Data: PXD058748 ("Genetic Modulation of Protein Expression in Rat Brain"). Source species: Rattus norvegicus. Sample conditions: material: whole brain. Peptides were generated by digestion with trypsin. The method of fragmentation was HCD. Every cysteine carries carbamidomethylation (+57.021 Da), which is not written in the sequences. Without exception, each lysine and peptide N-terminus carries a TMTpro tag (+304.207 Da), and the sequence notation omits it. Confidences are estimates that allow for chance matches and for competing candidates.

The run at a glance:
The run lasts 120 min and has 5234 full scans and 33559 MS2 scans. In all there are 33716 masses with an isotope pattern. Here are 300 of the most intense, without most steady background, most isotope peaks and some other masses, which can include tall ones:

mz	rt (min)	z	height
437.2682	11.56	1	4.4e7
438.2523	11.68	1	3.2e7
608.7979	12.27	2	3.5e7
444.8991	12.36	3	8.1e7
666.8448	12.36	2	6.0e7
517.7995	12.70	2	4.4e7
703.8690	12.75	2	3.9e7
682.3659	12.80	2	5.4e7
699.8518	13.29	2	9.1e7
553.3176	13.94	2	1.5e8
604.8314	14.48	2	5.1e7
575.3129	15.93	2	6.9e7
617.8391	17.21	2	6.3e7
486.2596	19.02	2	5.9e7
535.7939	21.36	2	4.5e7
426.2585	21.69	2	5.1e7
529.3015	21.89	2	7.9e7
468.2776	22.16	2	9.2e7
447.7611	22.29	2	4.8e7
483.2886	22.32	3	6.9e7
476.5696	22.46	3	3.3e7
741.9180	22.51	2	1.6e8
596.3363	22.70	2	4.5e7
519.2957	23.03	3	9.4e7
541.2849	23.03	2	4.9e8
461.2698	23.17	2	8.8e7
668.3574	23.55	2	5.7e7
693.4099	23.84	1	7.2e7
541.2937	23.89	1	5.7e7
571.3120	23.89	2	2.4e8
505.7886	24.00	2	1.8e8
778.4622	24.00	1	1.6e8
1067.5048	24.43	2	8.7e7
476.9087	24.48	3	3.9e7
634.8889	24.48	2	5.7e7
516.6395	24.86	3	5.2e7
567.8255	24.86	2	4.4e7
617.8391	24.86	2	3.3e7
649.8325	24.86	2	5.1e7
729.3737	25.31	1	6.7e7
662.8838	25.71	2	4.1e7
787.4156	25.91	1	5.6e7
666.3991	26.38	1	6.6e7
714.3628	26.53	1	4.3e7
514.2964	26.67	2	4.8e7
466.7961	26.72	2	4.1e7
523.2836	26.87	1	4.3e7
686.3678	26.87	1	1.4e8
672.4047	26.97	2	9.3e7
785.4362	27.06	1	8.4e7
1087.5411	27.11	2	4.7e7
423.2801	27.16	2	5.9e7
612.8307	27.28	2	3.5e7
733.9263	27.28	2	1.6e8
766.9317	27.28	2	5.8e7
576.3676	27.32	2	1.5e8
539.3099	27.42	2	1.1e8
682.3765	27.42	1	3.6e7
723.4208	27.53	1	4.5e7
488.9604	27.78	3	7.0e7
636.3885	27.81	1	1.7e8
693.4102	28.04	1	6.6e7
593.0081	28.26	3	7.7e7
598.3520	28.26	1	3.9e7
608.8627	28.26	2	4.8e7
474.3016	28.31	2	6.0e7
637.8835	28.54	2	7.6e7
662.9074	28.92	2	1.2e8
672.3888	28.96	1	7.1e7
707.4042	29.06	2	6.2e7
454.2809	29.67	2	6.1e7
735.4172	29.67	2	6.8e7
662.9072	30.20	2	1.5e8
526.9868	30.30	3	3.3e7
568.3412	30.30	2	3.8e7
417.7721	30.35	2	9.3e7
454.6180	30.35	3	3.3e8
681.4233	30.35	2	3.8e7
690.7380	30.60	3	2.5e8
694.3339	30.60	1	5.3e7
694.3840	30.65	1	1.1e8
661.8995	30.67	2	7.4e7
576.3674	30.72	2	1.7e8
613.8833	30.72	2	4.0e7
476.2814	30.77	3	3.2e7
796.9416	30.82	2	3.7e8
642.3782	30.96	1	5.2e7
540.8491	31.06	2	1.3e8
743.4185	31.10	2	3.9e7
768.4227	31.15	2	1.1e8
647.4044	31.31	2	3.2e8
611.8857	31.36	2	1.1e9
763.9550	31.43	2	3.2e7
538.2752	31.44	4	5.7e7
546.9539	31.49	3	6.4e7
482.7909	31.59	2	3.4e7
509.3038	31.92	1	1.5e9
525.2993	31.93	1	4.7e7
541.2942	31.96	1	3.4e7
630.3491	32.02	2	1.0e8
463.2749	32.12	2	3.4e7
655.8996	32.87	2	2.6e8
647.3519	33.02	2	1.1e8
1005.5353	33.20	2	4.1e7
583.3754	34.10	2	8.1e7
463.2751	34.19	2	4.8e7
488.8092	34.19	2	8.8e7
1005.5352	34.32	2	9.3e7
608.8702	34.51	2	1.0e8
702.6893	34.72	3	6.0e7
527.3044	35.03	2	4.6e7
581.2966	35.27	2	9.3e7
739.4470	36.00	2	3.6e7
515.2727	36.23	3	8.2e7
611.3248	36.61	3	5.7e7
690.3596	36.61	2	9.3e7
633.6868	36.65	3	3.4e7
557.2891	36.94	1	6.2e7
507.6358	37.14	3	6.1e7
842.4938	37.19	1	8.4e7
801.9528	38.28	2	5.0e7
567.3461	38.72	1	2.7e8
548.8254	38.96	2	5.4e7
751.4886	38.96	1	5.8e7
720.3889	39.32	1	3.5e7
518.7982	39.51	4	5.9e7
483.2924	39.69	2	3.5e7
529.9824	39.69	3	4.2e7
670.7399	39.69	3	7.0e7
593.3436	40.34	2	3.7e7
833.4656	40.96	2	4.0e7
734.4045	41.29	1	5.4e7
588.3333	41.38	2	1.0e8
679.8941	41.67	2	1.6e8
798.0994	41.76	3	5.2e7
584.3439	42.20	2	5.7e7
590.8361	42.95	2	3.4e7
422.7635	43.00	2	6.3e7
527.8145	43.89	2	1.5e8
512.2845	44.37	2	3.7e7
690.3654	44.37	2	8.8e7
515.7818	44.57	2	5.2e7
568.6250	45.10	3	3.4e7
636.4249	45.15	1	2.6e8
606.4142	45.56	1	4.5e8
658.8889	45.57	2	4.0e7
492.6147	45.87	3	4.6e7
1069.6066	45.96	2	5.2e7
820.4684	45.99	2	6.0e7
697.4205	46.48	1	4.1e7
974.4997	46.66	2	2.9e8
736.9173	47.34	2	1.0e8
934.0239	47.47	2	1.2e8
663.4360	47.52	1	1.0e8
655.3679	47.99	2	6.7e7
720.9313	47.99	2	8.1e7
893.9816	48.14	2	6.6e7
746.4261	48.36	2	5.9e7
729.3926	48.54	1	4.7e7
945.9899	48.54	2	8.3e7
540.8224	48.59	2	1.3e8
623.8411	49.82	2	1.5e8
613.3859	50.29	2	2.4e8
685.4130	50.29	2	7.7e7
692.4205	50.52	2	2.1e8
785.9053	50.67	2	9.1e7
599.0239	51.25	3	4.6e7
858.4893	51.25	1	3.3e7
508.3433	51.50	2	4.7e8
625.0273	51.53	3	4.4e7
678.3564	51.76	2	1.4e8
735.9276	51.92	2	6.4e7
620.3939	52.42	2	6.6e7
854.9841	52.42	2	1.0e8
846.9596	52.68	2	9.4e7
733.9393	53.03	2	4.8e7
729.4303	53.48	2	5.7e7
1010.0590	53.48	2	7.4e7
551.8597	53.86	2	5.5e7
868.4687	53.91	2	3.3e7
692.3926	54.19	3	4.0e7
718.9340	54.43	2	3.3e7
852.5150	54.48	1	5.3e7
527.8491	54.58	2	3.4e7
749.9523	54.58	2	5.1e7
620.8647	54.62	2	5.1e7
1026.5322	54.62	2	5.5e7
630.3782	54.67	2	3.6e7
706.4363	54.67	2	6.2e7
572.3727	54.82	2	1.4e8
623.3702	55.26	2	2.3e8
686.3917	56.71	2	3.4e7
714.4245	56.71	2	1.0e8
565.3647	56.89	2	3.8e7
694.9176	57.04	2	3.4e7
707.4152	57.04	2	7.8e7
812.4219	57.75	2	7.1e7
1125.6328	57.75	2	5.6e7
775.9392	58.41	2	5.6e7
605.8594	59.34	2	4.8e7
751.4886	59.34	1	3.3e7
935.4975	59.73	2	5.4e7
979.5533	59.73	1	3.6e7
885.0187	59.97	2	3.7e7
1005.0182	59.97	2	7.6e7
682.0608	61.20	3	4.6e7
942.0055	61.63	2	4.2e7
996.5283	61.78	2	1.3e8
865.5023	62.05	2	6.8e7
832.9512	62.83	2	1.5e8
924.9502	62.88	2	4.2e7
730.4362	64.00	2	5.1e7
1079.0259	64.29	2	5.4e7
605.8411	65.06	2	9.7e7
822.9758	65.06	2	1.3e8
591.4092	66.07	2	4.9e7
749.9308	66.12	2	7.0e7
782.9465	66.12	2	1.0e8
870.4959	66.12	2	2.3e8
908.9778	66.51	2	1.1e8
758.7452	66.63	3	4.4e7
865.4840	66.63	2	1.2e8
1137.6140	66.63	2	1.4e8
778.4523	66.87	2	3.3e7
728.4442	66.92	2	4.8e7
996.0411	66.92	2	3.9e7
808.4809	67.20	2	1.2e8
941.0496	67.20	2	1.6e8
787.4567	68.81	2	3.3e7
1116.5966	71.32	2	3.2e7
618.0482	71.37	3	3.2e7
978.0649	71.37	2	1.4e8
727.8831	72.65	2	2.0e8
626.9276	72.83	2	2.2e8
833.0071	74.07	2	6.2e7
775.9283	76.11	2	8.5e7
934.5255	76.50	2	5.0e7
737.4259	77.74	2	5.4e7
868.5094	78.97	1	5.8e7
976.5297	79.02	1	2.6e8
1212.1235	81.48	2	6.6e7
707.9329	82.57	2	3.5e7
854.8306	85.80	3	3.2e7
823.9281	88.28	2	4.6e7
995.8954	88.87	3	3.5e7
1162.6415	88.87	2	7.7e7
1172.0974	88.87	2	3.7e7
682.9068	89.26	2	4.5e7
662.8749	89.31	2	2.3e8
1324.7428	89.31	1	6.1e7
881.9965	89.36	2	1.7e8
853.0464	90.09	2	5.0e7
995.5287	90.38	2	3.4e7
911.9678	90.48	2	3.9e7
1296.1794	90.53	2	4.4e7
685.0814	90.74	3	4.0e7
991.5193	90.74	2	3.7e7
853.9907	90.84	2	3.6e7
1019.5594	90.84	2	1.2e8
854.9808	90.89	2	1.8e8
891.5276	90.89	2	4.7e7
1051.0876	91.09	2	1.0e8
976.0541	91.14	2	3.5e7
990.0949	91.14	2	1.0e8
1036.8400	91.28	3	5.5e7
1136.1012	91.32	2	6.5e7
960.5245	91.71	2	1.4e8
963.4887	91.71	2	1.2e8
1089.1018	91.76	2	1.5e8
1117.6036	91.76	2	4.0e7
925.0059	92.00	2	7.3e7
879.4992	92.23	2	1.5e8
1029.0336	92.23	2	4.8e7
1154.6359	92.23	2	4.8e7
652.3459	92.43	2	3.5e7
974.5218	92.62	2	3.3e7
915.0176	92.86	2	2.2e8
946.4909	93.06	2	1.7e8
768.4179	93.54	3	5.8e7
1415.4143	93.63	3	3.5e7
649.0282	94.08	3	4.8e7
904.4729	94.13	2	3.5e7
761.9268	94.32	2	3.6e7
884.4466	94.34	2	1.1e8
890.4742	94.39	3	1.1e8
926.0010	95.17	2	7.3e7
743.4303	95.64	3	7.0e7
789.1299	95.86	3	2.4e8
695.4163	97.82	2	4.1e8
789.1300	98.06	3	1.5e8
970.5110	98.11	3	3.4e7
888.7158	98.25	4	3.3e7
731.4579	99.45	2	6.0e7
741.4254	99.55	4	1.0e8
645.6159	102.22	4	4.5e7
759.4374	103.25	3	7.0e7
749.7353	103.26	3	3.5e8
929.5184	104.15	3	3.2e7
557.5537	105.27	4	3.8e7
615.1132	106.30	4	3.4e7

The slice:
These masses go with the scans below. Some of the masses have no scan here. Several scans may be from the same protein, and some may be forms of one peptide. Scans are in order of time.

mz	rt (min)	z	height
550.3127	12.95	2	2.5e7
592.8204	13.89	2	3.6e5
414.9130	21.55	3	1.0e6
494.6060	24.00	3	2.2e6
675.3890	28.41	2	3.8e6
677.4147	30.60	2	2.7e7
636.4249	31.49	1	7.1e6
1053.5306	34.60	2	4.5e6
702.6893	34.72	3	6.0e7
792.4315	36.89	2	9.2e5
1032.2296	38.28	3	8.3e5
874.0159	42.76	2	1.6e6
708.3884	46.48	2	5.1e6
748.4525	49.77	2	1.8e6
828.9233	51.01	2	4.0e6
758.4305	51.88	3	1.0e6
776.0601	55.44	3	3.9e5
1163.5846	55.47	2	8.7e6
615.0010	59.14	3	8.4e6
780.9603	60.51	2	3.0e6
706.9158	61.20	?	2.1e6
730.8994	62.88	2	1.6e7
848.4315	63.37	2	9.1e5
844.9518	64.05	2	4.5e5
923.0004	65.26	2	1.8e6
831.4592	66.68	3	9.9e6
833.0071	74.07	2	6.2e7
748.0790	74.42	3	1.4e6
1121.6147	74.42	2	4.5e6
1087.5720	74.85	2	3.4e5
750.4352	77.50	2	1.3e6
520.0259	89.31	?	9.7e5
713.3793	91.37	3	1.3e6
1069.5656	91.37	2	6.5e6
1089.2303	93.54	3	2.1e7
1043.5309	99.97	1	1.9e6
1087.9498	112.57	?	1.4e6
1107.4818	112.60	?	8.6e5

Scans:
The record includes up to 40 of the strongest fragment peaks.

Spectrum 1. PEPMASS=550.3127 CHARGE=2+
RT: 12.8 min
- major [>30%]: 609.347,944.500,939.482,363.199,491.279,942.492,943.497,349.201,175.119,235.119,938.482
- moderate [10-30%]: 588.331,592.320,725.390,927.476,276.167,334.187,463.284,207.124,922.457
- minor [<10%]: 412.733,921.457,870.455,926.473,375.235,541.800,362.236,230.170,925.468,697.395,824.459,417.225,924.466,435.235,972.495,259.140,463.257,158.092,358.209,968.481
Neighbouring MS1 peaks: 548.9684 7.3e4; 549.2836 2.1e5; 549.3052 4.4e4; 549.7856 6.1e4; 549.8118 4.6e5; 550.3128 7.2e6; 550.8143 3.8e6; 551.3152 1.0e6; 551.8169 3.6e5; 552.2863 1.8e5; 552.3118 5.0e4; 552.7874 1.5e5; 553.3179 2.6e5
Assignment: GEPHVTR
Confidence: 99%
Source protein: Serine/threonine-protein phosphatase 2A catalytic subunit alpha isoform (Ppp2ca, P63331) (or a close relative)
What each peak is: 175.119 y1, 276.167 y2, 375.235 y3, 609.347 y5, 362.236 b1, 491.279 b2, 588.331 b3, 725.390 b4, 363.199 b4++, 824.459 b5, 412.733 b5++, 463.257 b6++, 158.092 y1-NH3, 259.140 y2-NH3, 358.209 y3-NH3, 592.320 y5-NH3, 463.284 a2, 697.395 a4, 541.800 precursor-NH3++, 207.124 internal PH-CO, 235.119 internal PH, 334.187 internal PHV, 435.235 internal PHVT

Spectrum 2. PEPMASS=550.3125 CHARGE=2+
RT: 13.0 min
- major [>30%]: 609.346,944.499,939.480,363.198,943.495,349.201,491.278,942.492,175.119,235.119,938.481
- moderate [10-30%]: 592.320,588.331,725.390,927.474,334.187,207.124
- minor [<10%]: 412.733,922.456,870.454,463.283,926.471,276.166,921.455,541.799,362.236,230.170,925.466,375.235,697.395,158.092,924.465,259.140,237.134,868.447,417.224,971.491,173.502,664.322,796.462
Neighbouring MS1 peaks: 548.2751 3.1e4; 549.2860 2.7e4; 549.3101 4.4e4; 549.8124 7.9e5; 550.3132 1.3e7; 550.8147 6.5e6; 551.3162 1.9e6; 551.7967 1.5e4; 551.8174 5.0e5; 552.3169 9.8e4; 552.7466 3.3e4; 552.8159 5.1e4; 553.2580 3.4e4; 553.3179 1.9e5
Same precursor as scan 1 and at about the same time. Recurring here: that scan's b3, b4, b4++, b5++, y1, y2, y3 and y5.
Assignment: GEPHVTR
Confidence: 99%
Source protein: Serine/threonine-protein phosphatase 2A catalytic subunit alpha isoform (Ppp2ca, P63331) (or a close relative)
What each peak is: 175.119 y1, 276.166 y2, 375.235 y3, 609.346 y5, 362.236 b1, 491.278 b2, 588.331 b3, 725.390 b4, 363.198 b4++, 412.733 b5++, 158.092 y1-NH3, 259.140 y2-NH3, 592.320 y5-NH3, 463.283 a2, 697.395 a4, 541.799 precursor-NH3++, 207.124 internal PH-CO, 235.119 internal PH, 237.134 internal HV, 334.187 internal PHV

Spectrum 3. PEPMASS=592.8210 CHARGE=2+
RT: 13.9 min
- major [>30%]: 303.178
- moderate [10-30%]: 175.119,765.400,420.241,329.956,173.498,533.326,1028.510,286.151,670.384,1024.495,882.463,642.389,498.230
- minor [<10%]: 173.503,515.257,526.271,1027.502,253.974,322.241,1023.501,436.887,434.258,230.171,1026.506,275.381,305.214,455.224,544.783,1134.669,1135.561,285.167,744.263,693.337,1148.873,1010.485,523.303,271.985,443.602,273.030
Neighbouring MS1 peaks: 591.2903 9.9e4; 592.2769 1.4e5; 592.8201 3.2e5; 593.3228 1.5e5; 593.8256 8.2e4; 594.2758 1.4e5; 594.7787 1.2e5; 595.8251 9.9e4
Assignment: DLHPDQR
Confidence: 95%
Source protein: Ectopic P-granules 5 autophagy tethering factor (Epg5, A0A0G2JZ84)
What each peak is: 175.119 y1, 303.178 y2, 515.257 y4, 765.400 y6, 420.241 b1, 533.326 b2, 670.384 b3, 882.463 b5, 285.167 y2-H2O, 286.151 y2-NH3, 498.230 y4-NH3, 642.389 a3, 305.214 tag ion

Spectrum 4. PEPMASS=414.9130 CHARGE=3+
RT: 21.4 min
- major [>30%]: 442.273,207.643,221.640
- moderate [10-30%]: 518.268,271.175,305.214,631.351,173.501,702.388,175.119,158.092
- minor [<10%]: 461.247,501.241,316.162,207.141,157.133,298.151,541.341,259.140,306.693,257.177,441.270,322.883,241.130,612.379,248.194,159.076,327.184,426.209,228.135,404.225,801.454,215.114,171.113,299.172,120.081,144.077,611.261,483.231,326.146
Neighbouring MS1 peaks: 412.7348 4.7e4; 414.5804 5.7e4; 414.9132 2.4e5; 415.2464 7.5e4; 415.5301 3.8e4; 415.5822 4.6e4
Assignment: HVALGGAGTR
Confidence: 99%
Source protein: Secretory carrier-associated membrane protein (Scamp3, E9PTW1)
What each peak is: 175.119 y1, 404.225 y4, 461.247 y5, 518.268 y6, 631.351 y7, 702.388 y8, 801.454 y9, 442.273 b1, 221.640 b1++, 541.341 b2, 271.175 b2++, 612.379 b3, 306.693 b3++, 158.092 y1-NH3, 259.140 y2-NH3, 316.162 y3-NH3, 501.241 y6-NH3, 159.076 internal GT, 171.113 internal VA, 228.135 internal LGG, 299.172 internal ALGG, 305.214 tag ion

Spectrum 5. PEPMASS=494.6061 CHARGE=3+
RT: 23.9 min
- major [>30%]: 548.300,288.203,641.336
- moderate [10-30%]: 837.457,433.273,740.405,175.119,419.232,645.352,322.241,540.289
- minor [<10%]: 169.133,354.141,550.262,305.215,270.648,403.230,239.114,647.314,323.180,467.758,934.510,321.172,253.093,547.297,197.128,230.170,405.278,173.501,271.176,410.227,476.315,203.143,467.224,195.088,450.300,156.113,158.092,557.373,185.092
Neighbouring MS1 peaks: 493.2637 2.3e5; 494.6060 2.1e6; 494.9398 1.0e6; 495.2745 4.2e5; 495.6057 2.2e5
Assignment: QDPPVTHDLR
Confidence: 99%
Source protein: DnaJ heat shock protein family (Hsp40) member B1 (Dnajb1, D3ZUU5)
What each peak is: 175.119 y1, 288.203 y2, 403.230 y3, 540.289 y4, 270.648 y4++, 641.336 y5, 321.172 y5++, 740.405 y6, 837.457 y7, 419.232 y7++, 934.510 y8, 467.758 y8++, 433.273 b1, 548.300 b2, 645.352 b3, 158.092 y1-NH3, 271.176 y2-NH3, 410.227 y7-H2O++, 405.278 a1, 169.133 internal PV-CO, 197.128 internal PV, 239.114 internal TH, 253.093 internal HD, 354.141 internal THD, 467.224 internal THDL, 550.262 internal PVTHD, 647.314 internal PPVTHD, 305.215 tag ion

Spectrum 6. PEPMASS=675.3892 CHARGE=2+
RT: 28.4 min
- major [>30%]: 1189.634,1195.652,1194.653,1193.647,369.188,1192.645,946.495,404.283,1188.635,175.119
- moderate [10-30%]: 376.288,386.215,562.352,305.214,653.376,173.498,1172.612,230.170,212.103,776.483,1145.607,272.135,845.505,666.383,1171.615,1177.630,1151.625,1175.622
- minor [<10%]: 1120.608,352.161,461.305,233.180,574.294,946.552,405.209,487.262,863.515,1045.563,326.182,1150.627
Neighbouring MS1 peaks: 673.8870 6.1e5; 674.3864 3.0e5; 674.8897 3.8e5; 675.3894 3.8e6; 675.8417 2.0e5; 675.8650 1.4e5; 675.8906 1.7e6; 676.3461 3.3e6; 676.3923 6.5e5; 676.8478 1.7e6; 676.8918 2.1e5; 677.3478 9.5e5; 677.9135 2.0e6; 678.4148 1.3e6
Assignment: VGTITSTPNR
Confidence: 99%
Source protein: Protein phosphatase 1H (Ppm1h, Q5M821)
What each peak is: 175.119 y1, 386.215 y3, 487.262 y4, 574.294 y5, 946.495 y9, 404.283 b1, 461.305 b2, 562.352 b3, 776.483 b5, 863.515 b6, 272.135 y2-NH3, 369.188 y3-NH3, 845.505 b6-H2O, 946.552 b7-H2O, 376.288 a1, 666.383 precursor-H2O++, 305.214 tag ion

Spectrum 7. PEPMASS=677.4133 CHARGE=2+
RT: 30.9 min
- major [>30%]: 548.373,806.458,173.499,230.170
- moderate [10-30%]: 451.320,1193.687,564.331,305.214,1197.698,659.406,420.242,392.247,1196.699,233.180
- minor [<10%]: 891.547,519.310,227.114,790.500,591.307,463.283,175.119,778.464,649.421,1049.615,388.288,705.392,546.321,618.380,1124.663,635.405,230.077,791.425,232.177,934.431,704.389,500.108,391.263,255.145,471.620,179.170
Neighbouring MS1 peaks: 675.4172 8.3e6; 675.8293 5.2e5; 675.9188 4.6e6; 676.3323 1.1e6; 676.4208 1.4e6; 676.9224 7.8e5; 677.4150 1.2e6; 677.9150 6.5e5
Assignment: SATIEPK
Confidence: 95%
Source protein: Gamma-aminobutyric acid receptor subunit alpha-1 (Gabra1, P62813)
What each peak is: 451.320 y1, 548.373 y2, 790.500 y4, 891.547 y5, 392.247 b1, 463.283 b2, 564.331 b3, 806.458 b5, 546.321 b3-H2O, 659.406 b4-H2O, 778.464 a5, 305.214 tag ion

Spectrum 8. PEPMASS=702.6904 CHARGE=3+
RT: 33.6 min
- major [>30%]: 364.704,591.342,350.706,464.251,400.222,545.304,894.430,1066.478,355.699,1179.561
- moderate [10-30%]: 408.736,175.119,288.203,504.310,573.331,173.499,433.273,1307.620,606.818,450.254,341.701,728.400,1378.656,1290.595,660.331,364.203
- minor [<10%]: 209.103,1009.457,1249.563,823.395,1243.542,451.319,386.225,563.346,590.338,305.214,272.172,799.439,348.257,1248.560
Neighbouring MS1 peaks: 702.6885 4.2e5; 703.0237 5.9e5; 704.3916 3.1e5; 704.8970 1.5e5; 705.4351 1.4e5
Assignment: QASHAQLGDAYDQEIR
Confidence: 99%
Source protein: Neurofilament medium polypeptide (Nefm, P12839)
What each peak is: 175.119 y1, 288.203 y2, 545.304 y4, 660.331 y5, 823.395 y6, 894.430 y7, 1009.457 y8, 1066.478 y9, 1179.561 y10, 1307.620 y11, 1378.656 y12, 433.273 b1, 504.310 b2, 591.342 b3, 728.400 b4, 364.704 b4++, 799.439 b5, 400.222 b5++, 464.251 b6++, 606.818 b9++, 1290.595 y11-NH3, 573.331 b3-H2O, 355.699 b4-H2O++, 563.346 a3, 209.103 internal HA, 305.214 tag ion

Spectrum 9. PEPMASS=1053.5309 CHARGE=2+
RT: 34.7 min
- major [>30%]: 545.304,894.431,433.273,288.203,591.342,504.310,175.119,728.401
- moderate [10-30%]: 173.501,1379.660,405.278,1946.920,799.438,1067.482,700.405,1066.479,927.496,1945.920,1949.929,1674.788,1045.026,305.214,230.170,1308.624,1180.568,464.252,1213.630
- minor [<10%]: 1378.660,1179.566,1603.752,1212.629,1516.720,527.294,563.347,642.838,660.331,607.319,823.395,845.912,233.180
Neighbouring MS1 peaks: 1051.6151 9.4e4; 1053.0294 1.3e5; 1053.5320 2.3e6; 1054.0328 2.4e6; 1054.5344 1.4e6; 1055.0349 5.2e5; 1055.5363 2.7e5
The same neutral mass as scan 8, at another charge. Shared peaks include that scan's y2, y4, y5, y6, y7, y9, y10 and y12.
Assignment: QASHAQLGDAYDQEIR
Confidence: 99%
Source protein: Neurofilament medium polypeptide (Nefm, P12839)
What each peak is: 175.119 y1, 288.203 y2, 545.304 y4, 660.331 y5, 823.395 y6, 894.431 y7, 1066.479 y9, 1179.566 y10, 1378.660 y12, 433.273 b1, 504.310 b2, 591.342 b3, 728.401 b4, 799.438 b5, 927.496 b6, 1212.629 b9, 527.294 y4-H2O, 405.278 a1, 563.347 a3, 700.405 a4, 1045.026 precursor-NH3++, 305.214 tag ion, 1067.482 y9 M+1, 1180.568 y10 M+1, 1213.630 b9 M+1

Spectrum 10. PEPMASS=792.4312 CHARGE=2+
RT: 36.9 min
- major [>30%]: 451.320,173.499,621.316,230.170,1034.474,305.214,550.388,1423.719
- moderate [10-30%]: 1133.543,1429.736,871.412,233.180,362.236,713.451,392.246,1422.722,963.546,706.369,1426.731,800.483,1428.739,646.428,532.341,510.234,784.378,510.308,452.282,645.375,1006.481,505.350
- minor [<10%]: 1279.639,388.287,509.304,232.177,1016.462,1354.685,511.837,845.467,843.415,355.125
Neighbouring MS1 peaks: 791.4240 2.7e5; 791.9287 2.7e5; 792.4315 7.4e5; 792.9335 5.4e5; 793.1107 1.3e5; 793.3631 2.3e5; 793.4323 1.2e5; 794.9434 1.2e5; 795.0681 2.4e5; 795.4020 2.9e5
Assignment: SGGDYSYVK
Confidence: 99%
Source protein: Large neutral amino acids transporter small subunit 2 (Slc7a8, Q9WVR6)
What each peak is: 451.320 y1, 550.388 y2, 713.451 y3, 800.483 y4, 963.546 y5, 392.246 b1, 621.316 b4, 784.378 b5, 871.412 b6, 1034.474 b7, 1133.543 b8, 1016.462 b7-H2O, 843.415 a6, 1006.481 a7, 305.214 tag ion

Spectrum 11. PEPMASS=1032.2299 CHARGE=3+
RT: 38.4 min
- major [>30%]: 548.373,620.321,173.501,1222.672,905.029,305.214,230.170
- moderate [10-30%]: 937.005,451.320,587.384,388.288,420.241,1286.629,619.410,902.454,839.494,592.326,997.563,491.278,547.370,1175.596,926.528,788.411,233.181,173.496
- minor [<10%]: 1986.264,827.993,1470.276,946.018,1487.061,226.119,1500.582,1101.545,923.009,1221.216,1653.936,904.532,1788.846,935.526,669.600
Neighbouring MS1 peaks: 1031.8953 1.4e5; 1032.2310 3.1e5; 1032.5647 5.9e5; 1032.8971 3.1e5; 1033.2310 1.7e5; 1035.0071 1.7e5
Assignment: DAEPANAQGQPGKPQASGYAPK
Confidence: 99%
Source protein: Adenomatous polyposis coli protein (Apc, P70478)
What each peak is: 451.320 y1, 548.373 y2, 619.410 y3, 839.494 y5, 926.528 y6, 997.563 y7, 1222.672 y9, 827.993 y10++, 905.029 y12++, 420.241 b1, 491.278 b2, 620.321 b3, 788.411 b5, 902.454 b6, 1101.545 b8, 1286.629 b10, 937.005 b13++, 592.326 a3, 226.119 internal QP, 587.384 internal PGK, 305.214 tag ion

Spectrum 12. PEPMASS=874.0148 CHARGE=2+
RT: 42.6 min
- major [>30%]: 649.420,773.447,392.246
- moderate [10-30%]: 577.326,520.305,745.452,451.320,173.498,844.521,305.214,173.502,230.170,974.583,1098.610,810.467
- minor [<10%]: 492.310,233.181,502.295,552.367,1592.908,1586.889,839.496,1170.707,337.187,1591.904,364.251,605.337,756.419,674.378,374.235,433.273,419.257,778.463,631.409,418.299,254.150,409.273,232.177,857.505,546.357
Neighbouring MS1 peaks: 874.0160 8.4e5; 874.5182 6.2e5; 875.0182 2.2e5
Assignment: SQGPVVPEPTK
Confidence: 99%
Source protein: Microtubule-associated protein 6 (Map6, Q63560)
What each peak is: 451.320 y1, 552.367 y2, 649.420 y3, 778.463 y4, 974.583 y6, 1170.707 y8, 392.246 b1, 520.305 b2, 577.326 b3, 674.378 b4, 773.447 b5, 1098.610 b8, 631.409 y3-H2O, 857.505 y5-H2O, 502.295 b2-H2O, 756.419 b5-NH3, 364.251 a1, 492.310 a2, 745.452 a5, 254.150 internal GPV, 305.214 tag ion

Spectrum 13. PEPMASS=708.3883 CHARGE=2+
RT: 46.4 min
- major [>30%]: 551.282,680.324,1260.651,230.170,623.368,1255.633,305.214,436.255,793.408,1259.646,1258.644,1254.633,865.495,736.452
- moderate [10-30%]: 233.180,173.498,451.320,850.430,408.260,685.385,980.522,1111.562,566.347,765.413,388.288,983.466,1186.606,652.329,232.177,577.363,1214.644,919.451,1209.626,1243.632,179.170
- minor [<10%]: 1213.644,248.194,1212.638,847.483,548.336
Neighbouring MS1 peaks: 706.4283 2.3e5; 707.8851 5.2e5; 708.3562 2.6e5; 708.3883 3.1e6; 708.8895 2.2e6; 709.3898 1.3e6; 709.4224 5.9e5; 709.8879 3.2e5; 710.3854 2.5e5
Assignment: no confident match

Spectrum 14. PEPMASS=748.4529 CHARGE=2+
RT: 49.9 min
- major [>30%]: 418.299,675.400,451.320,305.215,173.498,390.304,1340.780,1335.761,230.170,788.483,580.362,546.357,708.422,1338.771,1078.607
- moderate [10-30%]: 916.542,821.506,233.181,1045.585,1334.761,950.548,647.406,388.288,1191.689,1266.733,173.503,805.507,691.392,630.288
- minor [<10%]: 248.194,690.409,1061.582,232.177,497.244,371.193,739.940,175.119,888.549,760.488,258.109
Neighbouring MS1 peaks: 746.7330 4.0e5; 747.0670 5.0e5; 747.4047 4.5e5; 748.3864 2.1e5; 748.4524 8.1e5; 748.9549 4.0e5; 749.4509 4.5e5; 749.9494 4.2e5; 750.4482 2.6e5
Assignment: IQELQEK
Confidence: 90%
Competing matches: LQELQEK [5%]
Mass alone cannot separate the I and L versions.
Source protein: Citron rho-interacting kinase (Cit, E9PSL7)
What each peak is, taking the likeliest candidate: 451.320 y1, 580.362 y2, 708.422 y3, 821.506 y4, 950.548 y5, 1078.607 y6, 418.299 b1, 546.357 b2, 675.400 b3, 788.483 b4, 916.542 b5, 1045.585 b6, 690.409 y3-H2O, 691.392 y3-NH3, 1061.582 y6-NH3, 390.304 a1, 647.406 a3, 760.488 a4, 888.549 a5, 739.940 precursor-NH3++, 258.109 internal QE, 371.193 internal QEL, 305.215 tag ion

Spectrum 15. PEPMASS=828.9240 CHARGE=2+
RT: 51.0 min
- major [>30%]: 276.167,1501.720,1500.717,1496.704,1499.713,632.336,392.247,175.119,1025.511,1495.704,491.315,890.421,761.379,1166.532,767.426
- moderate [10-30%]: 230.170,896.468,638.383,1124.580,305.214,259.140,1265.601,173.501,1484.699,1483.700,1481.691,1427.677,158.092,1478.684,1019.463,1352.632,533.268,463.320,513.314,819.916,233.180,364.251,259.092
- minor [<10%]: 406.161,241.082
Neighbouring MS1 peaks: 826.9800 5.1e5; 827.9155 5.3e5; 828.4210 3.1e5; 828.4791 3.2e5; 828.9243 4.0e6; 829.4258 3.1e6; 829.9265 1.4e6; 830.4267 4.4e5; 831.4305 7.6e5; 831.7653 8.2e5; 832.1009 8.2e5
Assignment: SVFEEEVQETR
Confidence: 99%
Source protein: Lamin B2 (Lmnb2, D3ZLC1)
What each peak is: 175.119 y1, 276.167 y2, 533.268 y4, 632.336 y5, 761.379 y6, 890.421 y7, 1019.463 y8, 1166.532 y9, 1265.601 y10, 392.247 b1, 491.315 b2, 638.383 b3, 767.426 b4, 896.468 b5, 1025.511 b6, 1124.580 b7, 158.092 y1-NH3, 259.140 y2-NH3, 364.251 a1, 463.320 a2, 819.916 precursor-H2O++, 241.082 internal EE-H2O, 259.092 internal EE, 406.161 internal FEE, 305.214 tag ion

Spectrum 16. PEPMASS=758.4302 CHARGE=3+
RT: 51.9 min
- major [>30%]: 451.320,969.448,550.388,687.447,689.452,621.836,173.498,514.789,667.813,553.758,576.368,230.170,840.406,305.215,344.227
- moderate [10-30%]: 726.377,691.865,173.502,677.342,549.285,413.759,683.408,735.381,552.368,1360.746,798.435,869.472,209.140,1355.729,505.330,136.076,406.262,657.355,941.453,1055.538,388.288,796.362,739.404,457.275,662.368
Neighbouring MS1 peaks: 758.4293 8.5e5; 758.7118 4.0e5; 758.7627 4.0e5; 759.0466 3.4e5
Assignment: TVAIHSDVDASSVHVK
Confidence: 99%
Source protein: Propionyl-CoA carboxylase alpha chain, mitochondrial (Pcca, A0A8I6A8G9)
What each peak is: 451.320 y1, 550.388 y2, 687.447 y3, 344.227 y3++, 1360.746 y10, 406.262 b1, 505.330 b2, 576.368 b3, 689.452 b4, 413.759 b5++, 457.275 b6++, 514.789 b7++, 621.836 b9++, 657.355 b10++, 691.865 b11-H2O++, 735.381 b12-H2O++, 305.215 tag ion
Likely interfering peptide: EDQYEHLDAADMTK/3 at m/z 758.71, with 549.285 b2, 552.368 y2, 677.342 b3, 683.408 y3, 798.435 y4, 840.406 b4, 869.472 y5, 969.448 b5, 1055.538 y7

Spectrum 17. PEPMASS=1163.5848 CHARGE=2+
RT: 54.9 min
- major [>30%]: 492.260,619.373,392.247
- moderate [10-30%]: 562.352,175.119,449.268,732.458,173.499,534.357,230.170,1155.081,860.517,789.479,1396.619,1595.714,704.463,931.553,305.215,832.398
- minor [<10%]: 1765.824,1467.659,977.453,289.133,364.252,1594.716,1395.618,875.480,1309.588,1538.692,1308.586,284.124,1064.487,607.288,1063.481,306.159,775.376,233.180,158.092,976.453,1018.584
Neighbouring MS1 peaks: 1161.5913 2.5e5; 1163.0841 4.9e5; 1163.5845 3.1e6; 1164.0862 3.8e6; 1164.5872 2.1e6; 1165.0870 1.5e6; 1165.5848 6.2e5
Assignment: SGLGLGAASGSTSGSGPADSVMR
Confidence: 99%
Source protein: Microtubule-associated protein 6 (Map6, Q63560)
What each peak is: 175.119 y1, 306.159 y2, 492.260 y4, 607.288 y5, 775.376 y7, 832.398 y8, 976.453 y10, 1063.481 y11, 1308.586 y14, 1395.618 y15, 1594.716 y18, 392.247 b1, 449.268 b2, 562.352 b3, 619.373 b4, 732.458 b5, 789.479 b6, 860.517 b7, 931.553 b8, 1018.584 b9, 158.092 y1-NH3, 289.133 y2-NH3, 364.252 a1, 534.357 a3, 704.463 a5, 1155.081 precursor-NH3++, 284.124 internal PAD, 305.215 tag ion, 1064.487 y11 M+1, 1309.588 y14 M+1, 1595.714 y18 M+1

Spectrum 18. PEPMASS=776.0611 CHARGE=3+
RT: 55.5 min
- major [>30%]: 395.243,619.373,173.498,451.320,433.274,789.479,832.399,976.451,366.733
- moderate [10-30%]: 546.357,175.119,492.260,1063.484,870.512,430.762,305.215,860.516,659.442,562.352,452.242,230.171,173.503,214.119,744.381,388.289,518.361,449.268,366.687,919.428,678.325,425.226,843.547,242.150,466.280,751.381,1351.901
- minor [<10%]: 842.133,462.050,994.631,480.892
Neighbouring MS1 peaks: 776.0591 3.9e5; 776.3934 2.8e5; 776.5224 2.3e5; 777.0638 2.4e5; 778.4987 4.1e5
Same neutral mass as scan 17, in a different charge state. Shared peaks include scan 17's b4, b6, b7, y1, y4, y8, y10 and y11.
Assignment: SGLGLGAASGSTSGSGPADSVMR
Confidence: 99%
Source protein: Microtubule-associated protein 6 (Map6, Q63560)
What each peak is: 175.119 y1, 492.260 y4, 678.325 y6, 832.399 y8, 919.428 y9, 976.451 y10, 1063.484 y11, 449.268 b2, 562.352 b3, 619.373 b4, 789.479 b6, 860.516 b7, 242.150 internal LGA, 305.215 tag ion

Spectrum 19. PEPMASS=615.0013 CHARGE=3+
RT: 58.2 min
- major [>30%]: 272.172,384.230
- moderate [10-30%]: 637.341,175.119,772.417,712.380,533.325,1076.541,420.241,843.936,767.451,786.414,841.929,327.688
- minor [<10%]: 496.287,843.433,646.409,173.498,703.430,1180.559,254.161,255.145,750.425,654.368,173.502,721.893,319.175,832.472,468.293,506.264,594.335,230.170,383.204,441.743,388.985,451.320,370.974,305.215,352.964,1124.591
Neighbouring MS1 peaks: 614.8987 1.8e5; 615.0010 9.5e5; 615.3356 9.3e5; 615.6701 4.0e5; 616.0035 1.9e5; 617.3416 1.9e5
Assignment: DLLGEEDIPREPR
Confidence: 99%
Source protein: Disks large homolog 4 (Dlg4, P31016)
What each peak is: 175.119 y1, 272.172 y2, 654.368 y5, 327.688 y5++, 767.451 y6, 384.230 y6++, 441.743 y7++, 506.264 y8++, 712.380 y12++, 420.241 b1, 533.325 b2, 646.409 b3, 703.430 b4, 832.472 b5, 1076.541 b7, 721.893 b10++, 786.414 b11++, 254.161 y2-H2O, 255.145 y2-NH3, 383.204 y3-H2O, 637.341 y5-NH3, 319.175 y5-NH3++, 750.425 y6-NH3, 1180.559 y10-NH3, 496.287 internal IPRE, 305.215 tag ion

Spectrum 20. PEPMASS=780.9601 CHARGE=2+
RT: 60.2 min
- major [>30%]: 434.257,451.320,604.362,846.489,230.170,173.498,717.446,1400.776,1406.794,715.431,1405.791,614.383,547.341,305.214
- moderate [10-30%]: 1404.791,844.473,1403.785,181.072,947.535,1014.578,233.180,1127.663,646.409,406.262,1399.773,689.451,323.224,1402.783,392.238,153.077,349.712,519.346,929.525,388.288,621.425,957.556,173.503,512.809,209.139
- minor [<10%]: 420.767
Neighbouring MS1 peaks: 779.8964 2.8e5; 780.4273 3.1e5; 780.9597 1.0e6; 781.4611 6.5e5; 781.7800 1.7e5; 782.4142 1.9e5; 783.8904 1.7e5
Assignment: ELGLETYK
Confidence: 60%
Competing matches: ELGIETYK [35%]
Mass alone cannot separate the I and L versions.
Source protein: Amine oxidase [flavin-containing] B (Maob, P19643) (or a close relative)
What each peak is, taking the likeliest candidate: 451.320 y1, 614.383 y2, 715.431 y3, 844.473 y4, 957.556 y5, 1014.578 y6, 1127.663 y7, 434.257 b1, 547.341 b2, 604.362 b3, 717.446 b4, 846.489 b5, 947.535 b6, 929.525 b6-H2O, 406.262 a1, 519.346 a2, 689.451 a4, 305.214 tag ion

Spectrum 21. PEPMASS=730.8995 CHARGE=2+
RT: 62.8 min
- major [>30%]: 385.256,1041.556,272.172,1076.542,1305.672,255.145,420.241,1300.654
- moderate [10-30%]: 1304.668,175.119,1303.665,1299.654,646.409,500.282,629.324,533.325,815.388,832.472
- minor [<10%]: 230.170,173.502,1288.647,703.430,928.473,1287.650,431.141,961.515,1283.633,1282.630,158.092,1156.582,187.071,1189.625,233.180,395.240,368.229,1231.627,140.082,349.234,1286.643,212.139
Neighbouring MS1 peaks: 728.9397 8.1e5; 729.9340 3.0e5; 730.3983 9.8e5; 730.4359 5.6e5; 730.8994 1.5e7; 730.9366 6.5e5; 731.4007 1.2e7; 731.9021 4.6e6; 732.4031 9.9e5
Relative to scan 19, this peptide measures about 382.20 Da lighter. Recurring here: scan 19's b1, b2, b3, b4, b5, b7, y1 and y2. Moved by the same mass: scan 19's y6 to 385.256 (y3 here).
Assignment: DLLGEEDIPR
Confidence: 99%
Source protein: Disks large homolog 4 (Dlg4, P31016)
What each peak is: 175.119 y1, 272.172 y2, 385.256 y3, 500.282 y4, 629.324 y5, 815.388 y7, 928.473 y8, 1041.556 y9, 420.241 b1, 533.325 b2, 646.409 b3, 703.430 b4, 832.472 b5, 961.515 b6, 1076.542 b7, 1189.625 b8, 158.092 y1-NH3, 255.145 y2-NH3, 368.229 y3-NH3, 187.071 internal GE, 431.141 internal GEED

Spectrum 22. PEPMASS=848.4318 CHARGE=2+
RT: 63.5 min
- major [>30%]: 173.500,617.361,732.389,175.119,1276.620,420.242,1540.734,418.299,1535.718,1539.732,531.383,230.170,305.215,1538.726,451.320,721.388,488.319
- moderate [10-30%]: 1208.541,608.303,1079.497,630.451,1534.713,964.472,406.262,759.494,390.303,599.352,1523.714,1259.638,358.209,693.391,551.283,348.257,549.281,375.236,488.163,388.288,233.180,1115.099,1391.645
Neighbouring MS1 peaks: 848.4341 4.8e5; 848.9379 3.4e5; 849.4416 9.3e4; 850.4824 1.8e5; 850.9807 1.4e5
Assignment: DMGIQDDELSLR
Confidence: 99%
Source protein: Ubiquitin-like 7 (Ubl7, A0A8I5ZWS3)
What each peak is: 175.119 y1, 375.236 y3, 488.319 y4, 617.361 y5, 732.389 y6, 1276.620 y11, 420.242 b1, 551.283 b2, 608.303 b3, 721.388 b4, 964.472 b6, 1079.497 b7, 1208.541 b8, 358.209 y3-NH3, 599.352 y5-H2O, 693.391 a4, 488.163 internal QDDE, 305.215 tag ion

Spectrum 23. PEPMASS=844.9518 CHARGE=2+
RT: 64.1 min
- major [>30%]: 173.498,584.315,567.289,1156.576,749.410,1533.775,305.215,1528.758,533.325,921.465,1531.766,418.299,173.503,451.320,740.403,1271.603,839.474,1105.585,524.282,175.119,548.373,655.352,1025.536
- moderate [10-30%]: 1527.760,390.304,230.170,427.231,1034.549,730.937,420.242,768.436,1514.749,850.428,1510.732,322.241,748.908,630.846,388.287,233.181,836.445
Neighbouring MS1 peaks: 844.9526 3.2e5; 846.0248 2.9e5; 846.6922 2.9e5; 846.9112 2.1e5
Assignment: LDMGEALAPPSQR
Confidence: 99%
Source protein: Proline-, glutamic acid- and leucine-rich protein 1 (Pelp1, Q56B11)
What each peak is: 175.119 y1, 584.315 y5, 655.352 y6, 768.436 y7, 839.474 y8, 420.242 y8++, 1025.536 y10, 1156.576 y11, 1271.603 y12, 418.299 b1, 533.325 b2, 850.428 b5, 921.465 b6, 1034.549 b7, 1105.585 b8, 567.289 y5-NH3, 390.304 a1, 836.445 precursor-NH3++, 305.215 tag ion

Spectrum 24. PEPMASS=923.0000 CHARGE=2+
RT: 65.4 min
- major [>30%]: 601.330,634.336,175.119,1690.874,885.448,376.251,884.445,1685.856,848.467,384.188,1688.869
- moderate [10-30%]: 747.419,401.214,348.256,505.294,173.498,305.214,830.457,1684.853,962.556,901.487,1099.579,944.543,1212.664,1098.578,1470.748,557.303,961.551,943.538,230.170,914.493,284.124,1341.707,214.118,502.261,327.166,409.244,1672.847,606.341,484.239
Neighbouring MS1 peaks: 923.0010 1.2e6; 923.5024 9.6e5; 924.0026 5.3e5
Assignment: AEEITIPADVTPER
Confidence: 99%
Source protein: Mitochondrial Rho GTPase (Rhot1, A1L1L6)
What each peak is: 175.119 y1, 401.214 y3, 502.261 y4, 601.330 y5, 884.445 y8, 1098.578 y10, 606.341 y11++, 376.251 b1, 505.294 b2, 634.336 b3, 747.419 b4, 848.467 b5, 961.551 b6, 384.188 y3-NH3, 830.457 b5-H2O, 943.538 b6-H2O, 348.256 a1, 914.493 precursor-NH3++, 284.124 internal PAD, 484.239 internal PADVT, 305.214 tag ion, 885.448 y8 M+1, 944.543 b6-H2O M+1, 962.556 b6 M+1, 1099.579 y10 M+1

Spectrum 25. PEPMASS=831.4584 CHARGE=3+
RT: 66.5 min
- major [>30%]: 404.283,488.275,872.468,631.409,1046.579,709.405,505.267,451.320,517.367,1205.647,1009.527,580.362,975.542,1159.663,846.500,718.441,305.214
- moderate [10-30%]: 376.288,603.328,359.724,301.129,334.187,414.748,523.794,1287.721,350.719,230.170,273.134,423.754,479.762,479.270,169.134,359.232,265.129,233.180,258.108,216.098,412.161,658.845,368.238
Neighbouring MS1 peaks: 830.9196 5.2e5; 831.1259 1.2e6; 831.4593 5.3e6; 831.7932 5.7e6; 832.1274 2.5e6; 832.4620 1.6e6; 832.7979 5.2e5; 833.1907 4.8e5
Assignment: VLNSQEALQPVHYEEK
Confidence: 99%
Source protein: Amine oxidase [flavin-containing] B (Maob, P19643)
What each peak is: 451.320 y1, 580.362 y2, 709.405 y3, 872.468 y4, 1009.527 y5, 505.267 y5++, 1205.647 y7, 603.328 y7++, 404.283 b1, 517.367 b2, 631.409 b3, 718.441 b4, 846.500 b5, 975.542 b6, 1046.579 b7, 1159.663 b8, 1287.721 b9, 658.845 y8-NH3++, 376.288 a1, 216.098 internal SQ, 258.108 internal QE, 273.134 internal HY-CO, 301.129 internal HY, 334.187 internal PVH, 305.214 tag ion

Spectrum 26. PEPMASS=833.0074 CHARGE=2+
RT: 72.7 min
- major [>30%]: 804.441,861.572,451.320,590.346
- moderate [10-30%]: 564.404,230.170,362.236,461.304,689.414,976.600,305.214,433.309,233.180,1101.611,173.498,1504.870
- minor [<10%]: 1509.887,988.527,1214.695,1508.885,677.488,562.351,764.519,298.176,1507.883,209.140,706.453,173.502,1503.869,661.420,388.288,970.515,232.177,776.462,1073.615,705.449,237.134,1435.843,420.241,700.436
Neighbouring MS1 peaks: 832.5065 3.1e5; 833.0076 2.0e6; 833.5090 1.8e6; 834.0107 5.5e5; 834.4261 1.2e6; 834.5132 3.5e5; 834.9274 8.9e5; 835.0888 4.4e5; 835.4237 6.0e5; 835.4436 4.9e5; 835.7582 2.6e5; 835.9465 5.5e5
Assignment: GVEVDPSLIK
Confidence: 99%
Source protein: Dynamin-like GTPase OPA1, mitochondrial (Opa1, Q2TA68)
What each peak is: 451.320 y1, 564.404 y2, 677.488 y3, 764.519 y4, 861.572 y5, 976.600 y6, 362.236 b1, 461.304 b2, 590.346 b3, 689.414 b4, 804.441 b5, 988.527 b7, 1101.611 b8, 1214.695 b9, 970.515 b7-H2O, 433.309 a2, 562.351 a3, 661.420 a4, 1073.615 a8, 298.176 internal PSL, 305.214 tag ion

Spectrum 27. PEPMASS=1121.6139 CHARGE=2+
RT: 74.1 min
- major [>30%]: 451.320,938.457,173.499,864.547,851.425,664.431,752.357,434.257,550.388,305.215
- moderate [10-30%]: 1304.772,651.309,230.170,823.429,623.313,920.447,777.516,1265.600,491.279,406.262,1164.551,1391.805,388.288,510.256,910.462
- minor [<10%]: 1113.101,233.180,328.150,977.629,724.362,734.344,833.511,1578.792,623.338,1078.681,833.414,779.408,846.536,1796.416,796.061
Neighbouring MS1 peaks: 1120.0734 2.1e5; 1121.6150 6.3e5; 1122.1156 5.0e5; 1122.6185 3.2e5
Assignment: EGCTVSPETISLNVK
Confidence: 99%
Source protein: Dynamin-like GTPase OPA1, mitochondrial (Opa1, Q2TA68)
What each peak is: 451.320 y1, 550.388 y2, 664.431 y3, 777.516 y4, 864.547 y5, 977.629 y6, 1078.681 y7, 1304.772 y9, 1391.805 y10, 434.257 b1, 491.279 b2, 651.309 b3, 752.357 b4, 851.425 b5, 938.457 b6, 1164.551 b8, 1265.600 b9, 1578.792 b12, 846.536 y5-H2O, 734.344 b4-H2O, 833.414 b5-H2O, 920.447 b6-H2O, 406.262 a1, 623.313 a3, 724.362 a4, 823.429 a5, 910.462 a6, 1113.101 precursor-NH3++, 328.150 internal PET, 305.215 tag ion

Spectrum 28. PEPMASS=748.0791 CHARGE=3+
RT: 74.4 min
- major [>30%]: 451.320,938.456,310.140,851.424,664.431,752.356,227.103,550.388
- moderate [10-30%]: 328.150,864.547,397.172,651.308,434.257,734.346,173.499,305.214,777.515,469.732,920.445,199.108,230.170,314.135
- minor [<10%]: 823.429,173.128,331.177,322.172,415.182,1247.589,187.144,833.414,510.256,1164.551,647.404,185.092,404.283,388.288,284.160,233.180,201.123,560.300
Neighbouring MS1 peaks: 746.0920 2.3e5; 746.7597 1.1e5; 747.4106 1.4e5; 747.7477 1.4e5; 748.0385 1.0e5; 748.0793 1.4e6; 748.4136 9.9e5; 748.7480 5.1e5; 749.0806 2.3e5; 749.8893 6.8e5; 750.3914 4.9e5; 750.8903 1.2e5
The same neutral mass as scan 27, at another charge and at about the same time. Shared peaks include that scan's b5, b6, b8, y1, y2, y3, y4 and y5.
Assignment: EGCTVSPETISLNVK
Confidence: 99%
Source protein: Dynamin-like GTPase OPA1, mitochondrial (Opa1, Q2TA68)
What each peak is: 451.320 y1, 550.388 y2, 664.431 y3, 777.515 y4, 864.547 y5, 434.257 b1, 651.308 b3, 752.356 b4, 851.424 b5, 938.456 b6, 1164.551 b8, 647.404 y3-NH3, 734.346 b4-H2O, 833.414 b5-H2O, 920.445 b6-H2O, 1247.589 b9-H2O, 823.429 a5, 173.128 internal TV-CO, 185.092 internal SP, 199.108 internal PE-CO, 201.123 internal TV, 227.103 internal PE, 284.160 internal VSP, 310.140 internal PET-H2O, 314.135 internal SPE, 328.150 internal PET, 415.182 internal SPET, 305.214 tag ion

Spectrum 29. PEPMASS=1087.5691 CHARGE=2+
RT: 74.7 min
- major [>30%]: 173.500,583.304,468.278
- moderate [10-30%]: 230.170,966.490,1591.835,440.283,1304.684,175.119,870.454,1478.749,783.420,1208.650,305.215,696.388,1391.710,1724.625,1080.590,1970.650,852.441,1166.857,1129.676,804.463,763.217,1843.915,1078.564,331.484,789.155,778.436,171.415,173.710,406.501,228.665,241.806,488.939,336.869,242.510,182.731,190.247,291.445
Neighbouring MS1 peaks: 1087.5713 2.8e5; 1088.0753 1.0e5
Assignment: YDLSSPIQPTSTLYER
Confidence: 99%
Source protein: Transmembrane protein 214 (Tmem214, A1L1L2)
What each peak is: 175.119 y1, 966.490 y8, 1304.684 y11, 1391.710 y12, 1478.749 y13, 1591.835 y14, 468.278 b1, 583.304 b2, 696.388 b3, 783.420 b4, 870.454 b5, 1080.590 b7, 1208.650 b8, 852.441 b5-H2O, 440.283 a1, 1078.564 precursor-H2O++, 305.215 tag ion

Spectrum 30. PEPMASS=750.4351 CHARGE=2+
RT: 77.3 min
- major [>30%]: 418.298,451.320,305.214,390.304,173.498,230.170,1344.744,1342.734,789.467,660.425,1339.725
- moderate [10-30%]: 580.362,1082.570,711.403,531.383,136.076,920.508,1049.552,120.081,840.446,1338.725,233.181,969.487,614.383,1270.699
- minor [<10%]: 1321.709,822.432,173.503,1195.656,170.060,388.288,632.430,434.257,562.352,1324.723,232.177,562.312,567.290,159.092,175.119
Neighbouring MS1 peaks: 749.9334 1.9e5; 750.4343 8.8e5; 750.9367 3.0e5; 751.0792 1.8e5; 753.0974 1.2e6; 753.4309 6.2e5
Assignment: ILEEMEK
Confidence: 50%
Competing matches: LLEEMEK [50%]
Mass alone cannot separate the I and L versions.
Source protein: Calmodulin-regulated spectrin-associated protein 2 (Camsap2, D4AEC2)
What each peak is, taking the likeliest candidate: 451.320 y1, 580.362 y2, 711.403 y3, 840.446 y4, 969.487 y5, 1082.570 y6, 418.298 b1, 531.383 b2, 660.425 b3, 789.467 b4, 920.508 b5, 1049.552 b6, 562.352 y2-H2O, 822.432 y4-H2O, 390.304 a1, 632.430 a3, 305.214 tag ion

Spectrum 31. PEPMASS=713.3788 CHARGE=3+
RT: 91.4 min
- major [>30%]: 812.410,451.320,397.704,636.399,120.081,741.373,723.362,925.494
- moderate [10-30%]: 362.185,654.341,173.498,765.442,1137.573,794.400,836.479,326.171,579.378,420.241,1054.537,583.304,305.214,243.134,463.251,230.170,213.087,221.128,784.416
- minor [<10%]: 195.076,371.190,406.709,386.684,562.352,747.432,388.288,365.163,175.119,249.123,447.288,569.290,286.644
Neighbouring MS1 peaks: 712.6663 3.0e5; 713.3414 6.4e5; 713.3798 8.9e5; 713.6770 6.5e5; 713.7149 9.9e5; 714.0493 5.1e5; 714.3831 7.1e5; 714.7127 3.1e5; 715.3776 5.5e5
Assignment: DYASALETFAEGQK
Confidence: 99%
Source protein: Protein SGT1 homolog (Sugt1, B0BN85)
What each peak is: 451.320 y1, 579.378 y2, 636.399 y3, 765.442 y4, 836.479 y5, 420.241 b1, 583.304 b2, 654.341 b3, 741.373 b4, 812.410 b5, 925.494 b6, 1054.537 b7, 562.352 y2-NH3, 747.432 y4-H2O, 723.362 b4-H2O, 794.400 b5-H2O, 1137.573 b8-H2O, 784.416 a5, 221.128 internal TF-CO, 243.134 internal LE, 249.123 internal TF, 120.081 Imm-F, 305.214 tag ion

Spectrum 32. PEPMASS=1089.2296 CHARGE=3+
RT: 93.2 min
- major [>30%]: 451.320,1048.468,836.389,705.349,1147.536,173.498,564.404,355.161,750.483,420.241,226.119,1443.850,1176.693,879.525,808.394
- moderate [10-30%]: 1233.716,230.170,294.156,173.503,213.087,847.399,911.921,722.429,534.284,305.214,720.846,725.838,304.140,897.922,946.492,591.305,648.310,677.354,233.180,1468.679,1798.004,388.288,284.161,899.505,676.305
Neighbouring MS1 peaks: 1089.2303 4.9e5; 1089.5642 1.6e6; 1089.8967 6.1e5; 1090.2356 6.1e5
Assignment: DNGNMPDVPSHPQEPLGPSLEWLK
Confidence: 50%
Competing matches: DNGNMPDVPSHPQEPLGPSLEWIK [50%]
Mass alone cannot separate the I and L versions.
Source protein: NADH dehydrogenase [ubiquinone] 1 alpha subcomplex subunit 3 (Ndufa3, A0ABK0M3U7)
What each peak is, taking the likeliest candidate: 451.320 y1, 564.404 y2, 750.483 y3, 879.525 y4, 1176.693 y7, 1233.716 y8, 1443.850 y10, 722.429 y10++, 1798.004 y13, 899.505 y13++, 420.241 b1, 534.284 b2, 591.305 b3, 705.349 b4, 836.389 b5, 1048.468 b7, 1147.536 b8, 1468.679 b11, 847.399 b13++, 911.921 b14++, 725.838 b11-H2O++, 677.354 a4, 808.394 a5, 213.087 internal PD, 226.119 internal PQ, 284.161 internal VPS, 355.161 internal PQE, 676.305 internal PSHPQE, 305.214 tag ion

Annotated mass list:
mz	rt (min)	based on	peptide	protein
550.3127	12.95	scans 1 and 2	GEPHVTR	Ppp2ca (or a close relative)
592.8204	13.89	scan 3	DLHPDQR	Epg5
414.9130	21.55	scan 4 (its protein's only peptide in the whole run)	HVALGGAGTR	Scamp3 (rests on one peptide)
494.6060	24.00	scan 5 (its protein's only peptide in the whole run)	QDPPVTHDLR	Dnajb1 (rests on one peptide)
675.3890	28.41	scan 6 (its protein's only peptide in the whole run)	VGTITSTPNR	Ppm1h (rests on one peptide)
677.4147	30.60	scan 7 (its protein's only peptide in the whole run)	SATIEPK	Gabra1 (rests on one peptide)
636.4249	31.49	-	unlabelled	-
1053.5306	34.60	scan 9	QASHAQLGDAYDQEIR	Nefm
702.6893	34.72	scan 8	QASHAQLGDAYDQEIR	Nefm
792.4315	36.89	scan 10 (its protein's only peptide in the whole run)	SGGDYSYVK	Slc7a8 (rests on one peptide)
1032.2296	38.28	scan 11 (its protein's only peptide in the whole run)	DAEPANAQGQPGKPQASGYAPK	Apc (rests on one peptide)
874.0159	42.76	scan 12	SQGPVVPEPTK	Map6
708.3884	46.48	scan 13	unlabelled	-
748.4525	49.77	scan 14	IQELQEK	Cit
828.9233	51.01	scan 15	SVFEEEVQETR	Lmnb2
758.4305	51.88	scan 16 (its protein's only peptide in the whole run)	TVAIHSDVDASSVHVK	Pcca (rests on one peptide)
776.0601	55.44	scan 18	SGLGLGAASGSTSGSGPADSVMR	Map6
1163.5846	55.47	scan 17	SGLGLGAASGSTSGSGPADSVMR	Map6
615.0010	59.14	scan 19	DLLGEEDIPREPR	Dlg4
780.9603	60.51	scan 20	ELGLETYK (I or L uncertain)	Maob (or a close relative)
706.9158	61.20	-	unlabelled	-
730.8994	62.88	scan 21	DLLGEEDIPR	Dlg4
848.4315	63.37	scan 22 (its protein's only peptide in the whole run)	DMGIQDDELSLR	Ubl7 (rests on one peptide)
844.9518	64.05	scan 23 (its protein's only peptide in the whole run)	LDMGEALAPPSQR	Pelp1 (rests on one peptide)
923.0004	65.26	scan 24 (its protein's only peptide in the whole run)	AEEITIPADVTPER	Rhot1 (rests on one peptide)
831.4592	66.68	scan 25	VLNSQEALQPVHYEEK	Maob
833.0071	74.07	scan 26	GVEVDPSLIK	Opa1
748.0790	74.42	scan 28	EGCTVSPETISLNVK	Opa1
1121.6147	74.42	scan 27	EGCTVSPETISLNVK	Opa1
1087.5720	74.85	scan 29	YDLSSPIQPTSTLYER	Tmem214
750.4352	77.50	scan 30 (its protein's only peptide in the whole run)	ILEEMEK (I or L uncertain)	Camsap2 (rests on one peptide)
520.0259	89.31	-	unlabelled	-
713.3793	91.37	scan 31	DYASALETFAEGQK	Sugt1
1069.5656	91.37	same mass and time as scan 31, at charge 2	DYASALETFAEGQK	Sugt1
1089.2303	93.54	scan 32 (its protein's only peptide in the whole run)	DNGNMPDVPSHPQEPLGPSLEWLK (I or L uncertain)	Ndufa3 (rests on one peptide)
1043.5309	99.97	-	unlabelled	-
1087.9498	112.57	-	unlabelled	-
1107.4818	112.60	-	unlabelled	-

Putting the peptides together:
- Scans 12, 17 and 18: 2 peptides of Microtubule-associated protein 6 (Map6, Q63560). These scans cover residues 98-120 and 842-852 of its 952 residues.
- Scans 19 and 21: 2 peptides of Disks large homolog 4 (Dlg4, P31016). These scans cover residues 300-312 of its 724 residues.
- Scans 20 and 25: 2 peptides of Amine oxidase [flavin-containing] B (Maob, P19643). These scans cover residues 74-81 and 371-386 of its 520 residues. 1 of the peptides could also come from a close relative.
- Scans 26, 27 and 28: 2 peptides of Dynamin-like GTPase OPA1, mitochondrial (Opa1, Q2TA68). These scans cover residues 373-387 and 825-834 of its 960 residues.